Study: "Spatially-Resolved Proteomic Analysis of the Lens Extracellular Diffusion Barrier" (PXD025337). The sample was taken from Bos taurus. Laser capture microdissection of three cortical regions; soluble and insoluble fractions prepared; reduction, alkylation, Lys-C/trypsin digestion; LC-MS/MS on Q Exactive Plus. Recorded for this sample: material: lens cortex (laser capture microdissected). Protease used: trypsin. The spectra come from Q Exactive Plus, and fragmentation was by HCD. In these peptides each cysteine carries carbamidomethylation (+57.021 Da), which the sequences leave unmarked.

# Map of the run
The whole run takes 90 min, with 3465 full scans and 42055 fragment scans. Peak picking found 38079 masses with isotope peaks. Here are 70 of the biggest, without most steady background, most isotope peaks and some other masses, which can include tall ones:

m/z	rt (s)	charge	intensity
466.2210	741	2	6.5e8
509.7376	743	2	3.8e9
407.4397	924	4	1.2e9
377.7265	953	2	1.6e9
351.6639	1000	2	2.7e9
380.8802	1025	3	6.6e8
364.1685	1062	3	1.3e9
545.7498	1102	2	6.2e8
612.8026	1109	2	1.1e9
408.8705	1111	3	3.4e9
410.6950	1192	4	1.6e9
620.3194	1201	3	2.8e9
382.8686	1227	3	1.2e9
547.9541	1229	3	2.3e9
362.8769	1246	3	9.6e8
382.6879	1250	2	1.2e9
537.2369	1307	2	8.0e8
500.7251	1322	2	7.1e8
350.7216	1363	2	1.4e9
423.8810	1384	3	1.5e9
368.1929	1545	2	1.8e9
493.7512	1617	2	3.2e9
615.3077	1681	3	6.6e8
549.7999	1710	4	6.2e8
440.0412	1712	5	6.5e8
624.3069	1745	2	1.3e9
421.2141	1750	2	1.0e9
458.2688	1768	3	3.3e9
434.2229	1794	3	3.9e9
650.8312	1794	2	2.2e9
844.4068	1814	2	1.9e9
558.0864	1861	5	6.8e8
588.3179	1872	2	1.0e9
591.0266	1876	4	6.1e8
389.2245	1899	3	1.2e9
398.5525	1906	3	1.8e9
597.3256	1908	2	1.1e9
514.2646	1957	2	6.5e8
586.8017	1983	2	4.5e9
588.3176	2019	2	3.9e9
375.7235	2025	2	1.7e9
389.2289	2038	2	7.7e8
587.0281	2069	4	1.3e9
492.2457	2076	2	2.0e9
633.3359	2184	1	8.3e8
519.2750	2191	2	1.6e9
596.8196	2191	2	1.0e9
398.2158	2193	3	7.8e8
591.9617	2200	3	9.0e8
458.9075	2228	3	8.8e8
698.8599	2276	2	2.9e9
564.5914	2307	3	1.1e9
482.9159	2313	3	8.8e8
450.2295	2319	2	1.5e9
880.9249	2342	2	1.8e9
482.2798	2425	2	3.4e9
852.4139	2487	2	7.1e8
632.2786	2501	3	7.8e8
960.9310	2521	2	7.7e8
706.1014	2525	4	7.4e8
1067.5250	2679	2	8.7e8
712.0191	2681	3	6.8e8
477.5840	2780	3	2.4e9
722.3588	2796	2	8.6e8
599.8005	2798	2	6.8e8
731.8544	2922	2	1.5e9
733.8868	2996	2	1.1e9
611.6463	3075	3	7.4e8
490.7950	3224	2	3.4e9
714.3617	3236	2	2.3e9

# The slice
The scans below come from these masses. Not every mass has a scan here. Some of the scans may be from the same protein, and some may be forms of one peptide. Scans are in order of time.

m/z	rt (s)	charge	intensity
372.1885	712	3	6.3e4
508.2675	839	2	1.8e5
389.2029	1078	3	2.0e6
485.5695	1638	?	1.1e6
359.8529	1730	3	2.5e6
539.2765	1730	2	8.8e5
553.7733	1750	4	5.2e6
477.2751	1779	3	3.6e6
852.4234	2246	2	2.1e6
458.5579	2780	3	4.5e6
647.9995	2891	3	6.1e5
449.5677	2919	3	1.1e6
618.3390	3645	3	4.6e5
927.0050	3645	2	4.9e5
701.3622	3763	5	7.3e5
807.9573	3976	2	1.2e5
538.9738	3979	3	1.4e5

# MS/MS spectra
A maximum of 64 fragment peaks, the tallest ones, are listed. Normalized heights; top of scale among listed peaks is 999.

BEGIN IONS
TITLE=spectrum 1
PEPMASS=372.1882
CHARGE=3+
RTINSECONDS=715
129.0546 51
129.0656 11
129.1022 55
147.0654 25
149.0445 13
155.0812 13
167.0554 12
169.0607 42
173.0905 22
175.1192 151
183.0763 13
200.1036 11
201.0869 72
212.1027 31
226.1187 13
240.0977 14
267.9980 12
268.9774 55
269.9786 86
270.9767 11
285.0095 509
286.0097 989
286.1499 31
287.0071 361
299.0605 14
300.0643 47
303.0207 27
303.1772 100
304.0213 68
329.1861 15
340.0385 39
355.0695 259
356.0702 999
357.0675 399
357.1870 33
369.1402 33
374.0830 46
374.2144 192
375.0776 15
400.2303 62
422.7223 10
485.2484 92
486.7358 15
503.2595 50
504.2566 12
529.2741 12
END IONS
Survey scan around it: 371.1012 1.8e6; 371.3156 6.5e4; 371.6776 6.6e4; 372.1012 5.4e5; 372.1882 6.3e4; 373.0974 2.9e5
Best hit: AAEADKEPQR - high, 90%
Protein: plus-end-directed kinesin ATPase (KIF1A, A0A3Q1M6P0)
Fragment assignments: 175.1192 -> y1, 303.1772 -> y2, 400.2303 -> y3, 529.2741 -> y4, 329.1861 -> y5^2+, 486.7358 -> y8^2+, 286.1499 -> y2-17

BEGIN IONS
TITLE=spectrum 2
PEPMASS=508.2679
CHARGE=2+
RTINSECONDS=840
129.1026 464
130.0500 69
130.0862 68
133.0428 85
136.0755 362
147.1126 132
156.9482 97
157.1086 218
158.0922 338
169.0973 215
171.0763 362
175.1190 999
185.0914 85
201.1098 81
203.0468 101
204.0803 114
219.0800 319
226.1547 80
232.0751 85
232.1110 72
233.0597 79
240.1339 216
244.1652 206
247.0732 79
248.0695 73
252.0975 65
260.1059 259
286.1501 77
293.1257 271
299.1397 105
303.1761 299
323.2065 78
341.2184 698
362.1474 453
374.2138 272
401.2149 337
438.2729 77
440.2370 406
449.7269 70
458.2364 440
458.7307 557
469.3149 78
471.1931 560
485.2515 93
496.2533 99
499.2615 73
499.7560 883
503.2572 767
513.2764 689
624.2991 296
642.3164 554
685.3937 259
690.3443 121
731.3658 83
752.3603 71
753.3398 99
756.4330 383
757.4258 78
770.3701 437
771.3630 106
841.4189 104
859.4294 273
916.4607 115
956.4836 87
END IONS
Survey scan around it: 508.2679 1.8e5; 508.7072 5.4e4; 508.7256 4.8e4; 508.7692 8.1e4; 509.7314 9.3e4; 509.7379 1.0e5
Best hit: RQLDEQAR - very high, 99%
Protein: Src substrate cortactin (CTTN, Q1RMR3)
Fragment assignments: 175.1190 -> y1, 374.2138 -> y3, 503.2572 -> y4, 731.3658 -> y6, 859.4294 -> y7, 513.2764 -> b4, 642.3164 -> b5, 770.3701 -> b6, 841.4189 -> b7, 157.1086 -> y1-18, 158.0922 -> y1-17, 485.2515 -> y4-18, 496.2533 -> b4-17, 624.2991 -> b5-18, 752.3603 -> b6-18, 753.3398 -> b6-17, 499.2615 -> parent-18^2+, 499.7560 -> parent-17^2+

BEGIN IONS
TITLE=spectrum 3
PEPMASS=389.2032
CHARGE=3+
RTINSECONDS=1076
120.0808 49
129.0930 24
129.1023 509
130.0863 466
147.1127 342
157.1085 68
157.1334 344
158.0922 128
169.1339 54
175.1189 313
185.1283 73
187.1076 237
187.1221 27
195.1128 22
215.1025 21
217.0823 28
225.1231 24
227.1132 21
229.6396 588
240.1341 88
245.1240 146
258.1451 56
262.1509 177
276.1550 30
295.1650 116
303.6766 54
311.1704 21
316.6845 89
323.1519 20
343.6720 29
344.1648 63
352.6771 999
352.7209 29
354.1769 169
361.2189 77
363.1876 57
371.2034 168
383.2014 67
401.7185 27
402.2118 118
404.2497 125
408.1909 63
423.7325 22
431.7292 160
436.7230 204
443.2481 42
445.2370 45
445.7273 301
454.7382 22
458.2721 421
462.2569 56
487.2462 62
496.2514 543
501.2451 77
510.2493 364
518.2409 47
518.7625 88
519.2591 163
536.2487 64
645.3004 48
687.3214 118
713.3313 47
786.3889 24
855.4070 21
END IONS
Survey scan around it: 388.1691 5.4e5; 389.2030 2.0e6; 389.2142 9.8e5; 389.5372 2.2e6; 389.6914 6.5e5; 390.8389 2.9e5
Best hit: RRFEDVSEK - very high, 99%
Protein: a variant or close relative of Glutathione synthetase (GSS, Q5EAC2)
Fragment assignments: 147.1127 -> y1, 276.1550 -> y2, 363.1876 -> y3, 462.2569 -> y4, 157.1085 -> b2^2+, 295.1650 -> b4^2+, 352.6771 -> b5^2+, 402.2118 -> b6^2+, 445.7273 -> b7^2+, 510.2493 -> b8^2+, 129.1023 -> y1-18, 130.0863 -> y1-17, 258.1451 -> y2-18, 496.2514 -> y8-18^2+, 443.2481 -> b3-17, 687.3214 -> b5-17, 343.6720 -> b5-18^2+, 344.1648 -> b5-17^2+, 786.3889 -> b6-17, 436.7230 -> b7-18^2+, 501.2451 -> b8-18^2+, 383.2014 -> parent-18^3+, 187.1076 -> internal VS, 215.1025 -> internal DV, 217.0823 -> internal SE, 120.0808 -> imm(F)

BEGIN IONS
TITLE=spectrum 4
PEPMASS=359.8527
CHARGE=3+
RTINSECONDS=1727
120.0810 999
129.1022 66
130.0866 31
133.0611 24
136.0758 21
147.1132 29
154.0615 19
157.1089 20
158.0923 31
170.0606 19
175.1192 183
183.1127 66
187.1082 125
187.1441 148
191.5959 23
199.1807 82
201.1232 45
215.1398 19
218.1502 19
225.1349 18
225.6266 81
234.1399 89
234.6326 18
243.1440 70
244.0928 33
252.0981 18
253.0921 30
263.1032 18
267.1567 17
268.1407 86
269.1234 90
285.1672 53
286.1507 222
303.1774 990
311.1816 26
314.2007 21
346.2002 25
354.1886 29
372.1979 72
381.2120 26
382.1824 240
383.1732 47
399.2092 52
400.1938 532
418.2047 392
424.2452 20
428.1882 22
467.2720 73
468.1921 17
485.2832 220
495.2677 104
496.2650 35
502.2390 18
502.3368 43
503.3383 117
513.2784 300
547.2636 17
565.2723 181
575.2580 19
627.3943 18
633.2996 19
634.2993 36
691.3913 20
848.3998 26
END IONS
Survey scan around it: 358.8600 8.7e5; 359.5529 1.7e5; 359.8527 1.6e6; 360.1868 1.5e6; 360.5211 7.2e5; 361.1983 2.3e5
Best hit: ERNIFDQR - very high, 99%
Protein: Glutathione synthetase (GSS, Q5EAC2)
Fragment assignments: 175.1192 -> y1, 303.1774 -> y2, 418.2047 -> y3, 565.2723 -> y4, 286.1507 -> b2, 400.1938 -> b3, 513.2784 -> b4, 157.1089 -> y1-18, 158.0923 -> y1-17, 285.1672 -> y2-18, 547.2636 -> y4-18, 268.1407 -> b2-18, 269.1234 -> b2-17, 382.1824 -> b3-18, 191.5959 -> b3-18^2+, 495.2677 -> b4-18, 372.1979 -> a3, 485.2832 -> a4, 244.0928 -> internal DQ, 263.1032 -> internal FD, 120.0810 -> imm(F)

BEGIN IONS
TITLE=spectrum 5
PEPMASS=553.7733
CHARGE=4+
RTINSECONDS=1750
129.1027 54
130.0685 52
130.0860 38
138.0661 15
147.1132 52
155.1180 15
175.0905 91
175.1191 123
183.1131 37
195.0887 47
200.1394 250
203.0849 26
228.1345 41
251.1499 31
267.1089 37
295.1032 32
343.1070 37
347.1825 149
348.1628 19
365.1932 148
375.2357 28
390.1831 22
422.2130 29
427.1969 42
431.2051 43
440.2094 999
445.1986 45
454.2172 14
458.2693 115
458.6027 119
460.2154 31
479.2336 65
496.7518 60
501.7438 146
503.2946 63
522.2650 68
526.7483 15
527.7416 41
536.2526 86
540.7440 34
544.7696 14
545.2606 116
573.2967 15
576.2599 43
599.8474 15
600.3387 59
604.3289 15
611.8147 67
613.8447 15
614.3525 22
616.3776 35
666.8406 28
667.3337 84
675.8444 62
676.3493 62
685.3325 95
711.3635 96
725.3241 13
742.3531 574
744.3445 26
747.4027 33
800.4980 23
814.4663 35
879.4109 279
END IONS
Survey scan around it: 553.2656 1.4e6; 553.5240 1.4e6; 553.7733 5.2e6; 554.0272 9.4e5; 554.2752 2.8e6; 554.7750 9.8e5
Best hit: unknown

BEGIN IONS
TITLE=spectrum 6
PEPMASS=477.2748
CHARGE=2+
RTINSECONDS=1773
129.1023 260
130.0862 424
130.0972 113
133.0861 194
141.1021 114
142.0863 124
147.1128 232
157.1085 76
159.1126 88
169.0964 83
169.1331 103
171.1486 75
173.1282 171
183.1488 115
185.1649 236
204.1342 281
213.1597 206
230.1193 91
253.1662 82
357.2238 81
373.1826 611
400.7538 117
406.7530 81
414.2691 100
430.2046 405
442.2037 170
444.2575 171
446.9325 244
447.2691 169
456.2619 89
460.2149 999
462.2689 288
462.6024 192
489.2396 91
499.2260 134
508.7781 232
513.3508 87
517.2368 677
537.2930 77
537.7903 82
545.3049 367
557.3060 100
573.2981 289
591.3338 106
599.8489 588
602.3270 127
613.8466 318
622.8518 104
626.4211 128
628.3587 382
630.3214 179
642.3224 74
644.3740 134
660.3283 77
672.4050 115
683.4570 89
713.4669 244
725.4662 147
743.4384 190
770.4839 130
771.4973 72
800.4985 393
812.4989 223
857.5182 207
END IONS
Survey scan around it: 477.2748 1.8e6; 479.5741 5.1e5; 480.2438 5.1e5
Best hit: RLSSLSYK - moderate, 65%; none of these - very low, 35%
Protein: Phosphoprotein membrane anchor with glycosphingolipid microdomains 1 (PAG1, F1MQC1), if the peptide is right
Fragment assignments: 147.1128 -> y1, 357.2238 -> b3, 444.2575 -> b4, 644.3740 -> b6, 129.1023 -> y1-18, 130.0862 -> y1-17, 253.1662 -> b2-17

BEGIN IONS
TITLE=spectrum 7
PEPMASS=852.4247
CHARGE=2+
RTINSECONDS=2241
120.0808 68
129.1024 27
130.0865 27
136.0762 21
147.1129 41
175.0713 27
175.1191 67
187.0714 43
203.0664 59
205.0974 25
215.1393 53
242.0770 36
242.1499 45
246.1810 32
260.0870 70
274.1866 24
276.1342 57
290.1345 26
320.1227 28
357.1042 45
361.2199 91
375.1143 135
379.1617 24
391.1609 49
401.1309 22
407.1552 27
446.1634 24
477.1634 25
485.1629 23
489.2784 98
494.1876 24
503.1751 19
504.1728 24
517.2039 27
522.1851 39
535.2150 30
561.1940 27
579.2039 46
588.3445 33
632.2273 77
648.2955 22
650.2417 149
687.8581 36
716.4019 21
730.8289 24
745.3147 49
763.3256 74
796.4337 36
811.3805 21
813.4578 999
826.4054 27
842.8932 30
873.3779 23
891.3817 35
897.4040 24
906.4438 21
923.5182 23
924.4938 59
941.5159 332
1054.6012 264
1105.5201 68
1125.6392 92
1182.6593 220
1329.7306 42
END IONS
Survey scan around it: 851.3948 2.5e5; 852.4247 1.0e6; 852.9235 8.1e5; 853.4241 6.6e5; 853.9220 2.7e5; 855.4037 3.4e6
Best hit: DSGDFGALQPQVQSVR - moderate, 75%; none of these - very low, 25%
Fragment assignments: 175.1191 -> y1, 274.1866 -> y2, 361.2199 -> y3, 489.2784 -> y4, 588.3445 -> y5, 716.4019 -> y6, 813.4578 -> y7, 941.5159 -> y8, 1054.6012 -> y9, 1125.6392 -> y10, 1182.6593 -> y11, 1329.7306 -> y12, 203.0664 -> b2, 260.0870 -> b3, 375.1143 -> b4, 522.1851 -> b5, 579.2039 -> b6, 650.2417 -> b7, 763.3256 -> b8, 891.3817 -> b9, 796.4337 -> y7-17, 924.4938 -> y8-17, 242.0770 -> b3-18, 357.1042 -> b4-18, 504.1728 -> b5-18, 561.1940 -> b6-18, 632.2273 -> b7-18, 745.3147 -> b8-18, 873.3779 -> b9-18, 175.0713 -> a2, 494.1876 -> a5, 205.0974 -> internal FG, 242.1499 -> internal LQ, 276.1342 -> internal FGA, 320.1227 -> internal GDF, 391.1609 -> internal DFGA, 407.1552 -> internal SGDF, 120.0808 -> imm(F)

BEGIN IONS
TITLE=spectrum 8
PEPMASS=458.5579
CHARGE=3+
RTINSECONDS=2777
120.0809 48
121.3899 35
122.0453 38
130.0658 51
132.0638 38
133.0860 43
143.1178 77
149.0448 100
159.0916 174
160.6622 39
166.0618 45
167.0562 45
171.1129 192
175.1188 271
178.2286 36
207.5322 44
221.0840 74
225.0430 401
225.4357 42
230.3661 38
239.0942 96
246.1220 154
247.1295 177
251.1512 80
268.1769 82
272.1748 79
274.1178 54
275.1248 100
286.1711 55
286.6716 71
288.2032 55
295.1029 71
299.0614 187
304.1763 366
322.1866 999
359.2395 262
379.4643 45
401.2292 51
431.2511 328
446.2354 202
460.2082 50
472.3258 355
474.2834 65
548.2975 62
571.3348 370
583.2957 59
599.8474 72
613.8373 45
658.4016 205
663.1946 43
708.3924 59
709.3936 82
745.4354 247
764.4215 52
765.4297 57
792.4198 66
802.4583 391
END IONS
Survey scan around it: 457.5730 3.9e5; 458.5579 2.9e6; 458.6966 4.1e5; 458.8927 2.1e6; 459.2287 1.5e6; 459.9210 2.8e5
Best hit: not identified

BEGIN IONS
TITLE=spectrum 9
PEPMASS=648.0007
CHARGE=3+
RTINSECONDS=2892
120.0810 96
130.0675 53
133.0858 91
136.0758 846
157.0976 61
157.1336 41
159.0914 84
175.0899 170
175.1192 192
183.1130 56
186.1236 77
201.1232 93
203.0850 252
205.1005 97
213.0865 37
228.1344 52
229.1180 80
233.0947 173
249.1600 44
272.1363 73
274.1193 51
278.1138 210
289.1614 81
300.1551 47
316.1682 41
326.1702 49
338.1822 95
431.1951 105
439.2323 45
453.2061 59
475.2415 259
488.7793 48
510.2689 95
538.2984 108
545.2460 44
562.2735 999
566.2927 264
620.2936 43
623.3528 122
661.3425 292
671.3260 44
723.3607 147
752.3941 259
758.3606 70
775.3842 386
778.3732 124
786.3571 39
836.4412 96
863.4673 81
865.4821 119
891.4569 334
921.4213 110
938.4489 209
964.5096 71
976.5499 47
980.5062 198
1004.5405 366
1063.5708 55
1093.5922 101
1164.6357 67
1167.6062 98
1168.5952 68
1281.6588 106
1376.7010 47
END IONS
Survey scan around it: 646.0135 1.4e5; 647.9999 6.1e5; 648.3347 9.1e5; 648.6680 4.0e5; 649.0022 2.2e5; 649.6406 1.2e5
Best hit: LDSLHPDLIYNVSWNR - very high, 99%
Protein: Coronin (CORO1B, H7BWW0)
Fragment assignments: 175.1192 -> y1, 289.1614 -> y2, 475.2415 -> y3, 562.2735 -> y4, 661.3425 -> y5, 775.3842 -> y6, 938.4489 -> y7, 1376.7010 -> y11, 229.1180 -> b2, 566.2927 -> b5, 778.3732 -> b7, 891.4569 -> b8, 1004.5405 -> b9, 1167.6062 -> b10, 1281.6588 -> b11, 272.1363 -> y2-17, 545.2460 -> y4-17, 758.3606 -> y6-17, 921.4213 -> y7-17, 201.1232 -> a2, 538.2984 -> a5, 863.4673 -> a8, 976.5499 -> a9, 213.0865 -> internal PD, 274.1193 -> internal SW, 278.1138 -> internal YN, 326.1702 -> internal PDL, 453.2061 -> internal DSLH, 136.0758 -> imm(Y), 159.0914 -> imm(W)
Likely interfering peptide: MALDIEIATYR [z=2] - 203.0850 -> b2, 316.1682 -> b3, 338.1822 -> y2, 431.1951 -> b4, 439.2323 -> y3, 510.2689 -> y4, 623.3528 -> y5, 752.3941 -> y6, 865.4821 -> y7, 980.5062 -> y8, 1093.5922 -> y9

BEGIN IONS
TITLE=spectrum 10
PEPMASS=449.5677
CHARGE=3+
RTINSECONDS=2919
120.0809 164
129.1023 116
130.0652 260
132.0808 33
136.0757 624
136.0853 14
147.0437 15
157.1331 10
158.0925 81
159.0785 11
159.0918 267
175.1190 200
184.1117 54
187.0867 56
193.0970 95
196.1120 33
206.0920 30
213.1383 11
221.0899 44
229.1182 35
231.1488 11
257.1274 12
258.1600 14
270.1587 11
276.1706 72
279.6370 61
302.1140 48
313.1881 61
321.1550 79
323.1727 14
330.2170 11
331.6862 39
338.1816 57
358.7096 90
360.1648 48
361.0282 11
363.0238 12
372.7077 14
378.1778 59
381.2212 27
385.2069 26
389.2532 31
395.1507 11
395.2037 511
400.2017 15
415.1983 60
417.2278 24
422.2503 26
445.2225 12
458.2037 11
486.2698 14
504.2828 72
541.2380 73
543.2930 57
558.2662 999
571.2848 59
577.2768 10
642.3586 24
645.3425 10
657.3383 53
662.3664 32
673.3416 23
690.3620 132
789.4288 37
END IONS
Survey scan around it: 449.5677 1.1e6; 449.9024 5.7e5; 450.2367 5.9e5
Best hit: FKLDWVYGYR - very high, 99%
Protein: EMAP like 2 (EML2, A0A3Q1LJU5)
Fragment assignments: 175.1190 -> y1, 338.1816 -> y2, 395.2037 -> y3, 558.2662 -> y4, 279.6370 -> y4^2+, 657.3383 -> y5, 276.1706 -> b2, 389.2532 -> b3, 504.2828 -> b4, 690.3620 -> b5, 789.4288 -> b6, 158.0925 -> y1-17, 321.1550 -> y2-17, 378.1778 -> y3-17, 541.2380 -> y4-17, 258.1600 -> b2-18, 486.2698 -> b4-18, 662.3664 -> a5, 193.0970 -> internal YG-28, 221.0899 -> internal YG, 229.1182 -> internal LD, 302.1140 -> internal DW, 415.1983 -> internal LDW, 543.2930 -> internal KLDW, 120.0809 -> imm(F), 136.0757 -> imm(Y), 159.0918 -> imm(W)

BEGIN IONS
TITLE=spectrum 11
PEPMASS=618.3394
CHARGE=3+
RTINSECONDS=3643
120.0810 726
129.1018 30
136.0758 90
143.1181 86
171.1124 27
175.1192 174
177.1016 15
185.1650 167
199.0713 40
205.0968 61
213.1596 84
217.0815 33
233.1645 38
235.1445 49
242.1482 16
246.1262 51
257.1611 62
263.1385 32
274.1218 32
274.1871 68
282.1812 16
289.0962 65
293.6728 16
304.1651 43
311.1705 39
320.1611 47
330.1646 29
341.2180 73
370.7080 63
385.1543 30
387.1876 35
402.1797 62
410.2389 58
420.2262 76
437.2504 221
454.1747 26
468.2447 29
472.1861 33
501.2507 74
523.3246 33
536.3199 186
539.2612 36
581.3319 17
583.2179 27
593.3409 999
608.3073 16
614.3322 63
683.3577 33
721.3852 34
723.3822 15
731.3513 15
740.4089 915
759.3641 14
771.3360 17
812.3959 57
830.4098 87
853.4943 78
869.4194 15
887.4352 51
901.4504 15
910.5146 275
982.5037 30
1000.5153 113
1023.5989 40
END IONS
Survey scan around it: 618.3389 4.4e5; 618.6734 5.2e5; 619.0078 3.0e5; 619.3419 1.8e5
Best hit: VIQCISELGIFGVYVR - very high, 99%
Protein: Glutathione synthetase (GSS, Q5EAC2)
Fragment assignments: 175.1192 -> y1, 274.1871 -> y2, 437.2504 -> y3, 536.3199 -> y4, 593.3409 -> y5, 740.4089 -> y6, 370.7080 -> y6^2+, 853.4943 -> y7, 910.5146 -> y8, 1023.5989 -> y9, 213.1596 -> b2, 341.2180 -> b3, 501.2507 -> b4, 614.3322 -> b5, 830.4098 -> b7, 1000.5153 -> b9, 257.1611 -> y2-17, 420.2262 -> y3-17, 723.3822 -> y6-17, 683.3577 -> b6-18, 812.3959 -> b7-18, 982.5037 -> b9-18, 185.1650 -> a2, 143.1181 -> internal LG-28, 171.1124 -> internal LG, 177.1016 -> internal FG-28, 199.0713 -> internal SE-18, 205.0968 -> internal FG, 217.0815 -> internal SE, 235.1445 -> internal VY-28, 242.1482 -> internal IQ, 246.1262 -> internal CI-28, 263.1385 -> internal VY, 274.1218 -> internal CI, 289.0962 -> internal QC, 304.1651 -> internal FGV, 320.1611 -> internal GVY, 330.1646 -> internal ISE, 387.1876 -> internal SELG, 402.1797 -> internal IQC, 120.0810 -> imm(F), 136.0758 -> imm(Y)

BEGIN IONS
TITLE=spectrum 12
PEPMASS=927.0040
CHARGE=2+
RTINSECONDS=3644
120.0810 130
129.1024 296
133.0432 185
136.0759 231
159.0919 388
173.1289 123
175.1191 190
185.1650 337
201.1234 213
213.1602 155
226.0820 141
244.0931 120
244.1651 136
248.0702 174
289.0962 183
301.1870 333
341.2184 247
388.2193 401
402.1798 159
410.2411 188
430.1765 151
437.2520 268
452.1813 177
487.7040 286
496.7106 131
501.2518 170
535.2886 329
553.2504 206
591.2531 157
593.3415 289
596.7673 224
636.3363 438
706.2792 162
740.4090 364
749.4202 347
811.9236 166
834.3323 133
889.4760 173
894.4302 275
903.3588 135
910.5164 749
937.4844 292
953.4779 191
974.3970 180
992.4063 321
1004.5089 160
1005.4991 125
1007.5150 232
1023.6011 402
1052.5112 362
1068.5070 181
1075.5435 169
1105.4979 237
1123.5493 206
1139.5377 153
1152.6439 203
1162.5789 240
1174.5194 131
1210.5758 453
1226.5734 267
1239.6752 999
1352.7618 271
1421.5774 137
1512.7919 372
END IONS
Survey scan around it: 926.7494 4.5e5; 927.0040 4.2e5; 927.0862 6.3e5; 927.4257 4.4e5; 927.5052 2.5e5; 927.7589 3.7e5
Same neutral mass as scan 11, in a different charge state and at about the same time. Recurring here: scan 11's b3, b4, y1, y3, y5, y6, y8 and y9.
Best hit: VIQCISELGIFGVYVR - very high, 99%
Protein: Glutathione synthetase (GSS, Q5EAC2)
Fragment assignments: 175.1191 -> y1, 437.2520 -> y3, 593.3415 -> y5, 740.4090 -> y6, 910.5164 -> y8, 1023.6011 -> y9, 1152.6439 -> y10, 1239.6752 -> y11, 1352.7618 -> y12, 1512.7919 -> y13, 213.1602 -> b2, 341.2184 -> b3, 501.2518 -> b4, 811.9236 -> y14-18^2+, 185.1650 -> a2, 402.1798 -> internal IQC, 120.0810 -> imm(F), 133.0432 -> imm(C(cam)), 136.0759 -> imm(Y)

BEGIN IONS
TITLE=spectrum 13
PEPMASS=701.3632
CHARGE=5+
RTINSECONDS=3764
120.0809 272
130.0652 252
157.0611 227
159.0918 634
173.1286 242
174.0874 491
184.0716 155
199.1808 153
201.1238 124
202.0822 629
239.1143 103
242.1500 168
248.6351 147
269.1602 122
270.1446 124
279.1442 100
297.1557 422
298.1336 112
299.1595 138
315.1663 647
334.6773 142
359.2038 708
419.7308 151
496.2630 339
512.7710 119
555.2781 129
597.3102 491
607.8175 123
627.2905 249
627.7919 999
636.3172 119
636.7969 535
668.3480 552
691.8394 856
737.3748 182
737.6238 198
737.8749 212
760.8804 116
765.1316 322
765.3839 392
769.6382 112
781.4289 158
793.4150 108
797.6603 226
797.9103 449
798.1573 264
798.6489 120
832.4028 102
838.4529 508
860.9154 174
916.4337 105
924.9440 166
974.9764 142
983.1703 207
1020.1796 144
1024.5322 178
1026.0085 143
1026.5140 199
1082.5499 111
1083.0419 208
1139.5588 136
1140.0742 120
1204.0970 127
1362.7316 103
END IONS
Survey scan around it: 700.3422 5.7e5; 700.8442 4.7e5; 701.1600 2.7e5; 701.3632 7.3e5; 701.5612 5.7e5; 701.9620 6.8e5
Best hit: NSILQGSVHTGFSLLVQGHMEELWGLATHPSR as its M+1 isotope - high, 90%
Protein: EMAP like 2 (EML2, A0A3Q1LJU5)
Fragment assignments: 359.2038 -> y3, 496.2630 -> y4, 248.6351 -> y4^2+, 597.3102 -> y5, 299.1595 -> y5^2+, 668.3480 -> y6, 334.6773 -> y6^2+, 781.4289 -> y7, 838.4529 -> y8, 419.7308 -> y8^2+, 1024.5322 -> y9, 512.7710 -> y9^2+, 832.4028 -> y14^2+, 860.9154 -> y15^2+, 924.9440 -> y16^2+, 202.0822 -> b2, 315.1663 -> b3, 916.4337 -> y16-17^2+, 184.0716 -> b2-18, 297.1557 -> b3-18, 174.0874 -> a2, 173.1286 -> internal SI-28, 201.1238 -> internal SI, 239.1143 -> internal HT, 242.1500 -> internal LQ, 120.0809 -> imm(F), 159.0918 -> imm(W)

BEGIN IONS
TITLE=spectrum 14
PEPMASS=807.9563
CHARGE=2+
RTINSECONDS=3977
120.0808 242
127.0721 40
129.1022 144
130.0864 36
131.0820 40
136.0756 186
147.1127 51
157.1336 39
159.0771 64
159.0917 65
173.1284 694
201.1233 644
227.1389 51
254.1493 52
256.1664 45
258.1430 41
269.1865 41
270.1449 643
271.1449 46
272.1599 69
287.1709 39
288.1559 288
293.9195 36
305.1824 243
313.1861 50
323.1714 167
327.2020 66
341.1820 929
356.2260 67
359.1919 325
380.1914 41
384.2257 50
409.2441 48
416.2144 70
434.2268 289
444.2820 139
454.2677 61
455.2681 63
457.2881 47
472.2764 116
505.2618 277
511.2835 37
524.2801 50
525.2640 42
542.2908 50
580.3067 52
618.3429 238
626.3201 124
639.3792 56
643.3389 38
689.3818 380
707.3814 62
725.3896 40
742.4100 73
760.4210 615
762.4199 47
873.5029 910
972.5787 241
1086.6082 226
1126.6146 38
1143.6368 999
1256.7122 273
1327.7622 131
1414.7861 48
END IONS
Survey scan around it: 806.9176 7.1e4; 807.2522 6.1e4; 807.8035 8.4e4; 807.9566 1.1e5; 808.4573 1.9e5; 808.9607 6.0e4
Best hit: SLSALGNVIAALAEGTK - very high, 99%
Protein: Kinesin-like protein (KIF5C, F6RAG5)
Fragment assignments: 147.1127 -> y1, 305.1824 -> y3, 434.2268 -> y4, 505.2618 -> y5, 618.3429 -> y6, 689.3818 -> y7, 760.4210 -> y8, 873.5029 -> y9, 972.5787 -> y10, 1086.6082 -> y11, 1143.6368 -> y12, 1256.7122 -> y13, 1327.7622 -> y14, 1414.7861 -> y15, 201.1233 -> b2, 288.1559 -> b3, 359.1919 -> b4, 472.2764 -> b5, 643.3389 -> b7, 742.4100 -> b8, 129.1022 -> y1-18, 130.0864 -> y1-17, 287.1709 -> y3-18, 416.2144 -> y4-18, 1126.6146 -> y12-17, 270.1449 -> b3-18, 341.1820 -> b4-18, 454.2677 -> b5-18, 511.2835 -> b6-18, 626.3201 -> b7-17, 725.3896 -> b8-17, 173.1284 -> a2, 444.2820 -> a5, 131.0820 -> internal SA-28, 159.0771 -> internal SA, 254.1493 -> internal LSA-18, 256.1664 -> internal IAA, 272.1599 -> internal LSA, 327.2020 -> internal NVI, 384.2257 -> internal LGNV

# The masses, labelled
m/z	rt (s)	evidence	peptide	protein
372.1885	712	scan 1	AAEADKEPQR	KIF1A
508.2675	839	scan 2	RQLDEQAR	CTTN
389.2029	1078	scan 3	RRFEDVSEK	a variant or close relative of GSS
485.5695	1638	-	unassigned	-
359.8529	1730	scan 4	ERNIFDQR	GSS
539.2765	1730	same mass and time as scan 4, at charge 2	ERNIFDQR	GSS
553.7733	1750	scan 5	unassigned	-
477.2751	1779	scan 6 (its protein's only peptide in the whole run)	RLSSLSYK (uncertain)	PAG1, if the peptide is right (rests on one peptide)
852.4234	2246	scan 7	DSGDFGALQPQVQSVR (uncertain)	-
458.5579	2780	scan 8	unassigned	-
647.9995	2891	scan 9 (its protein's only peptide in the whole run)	LDSLHPDLIYNVSWNR	CORO1B (rests on one peptide)
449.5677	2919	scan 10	FKLDWVYGYR	EML2
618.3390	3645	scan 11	VIQCISELGIFGVYVR	GSS
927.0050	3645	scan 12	VIQCISELGIFGVYVR	GSS
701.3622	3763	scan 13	NSILQGSVHTGFSLLVQGHMEELWGLATHPSR as its M+1 isotope	EML2
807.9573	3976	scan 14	SLSALGNVIAALAEGTK	KIF5C
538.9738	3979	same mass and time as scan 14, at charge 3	SLSALGNVIAALAEGTK	KIF5C

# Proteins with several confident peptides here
- Scans 3, 4, 11 and 12: 3 peptides of Glutathione synthetase (GSS, Q5EAC2) or of its close relatives.
- Scans 10 and 13: 2 peptides of EMAP like 2 (EML2, A0A3Q1LJU5). These scans cover residues 190-199 and 493-524 of its 784 residues.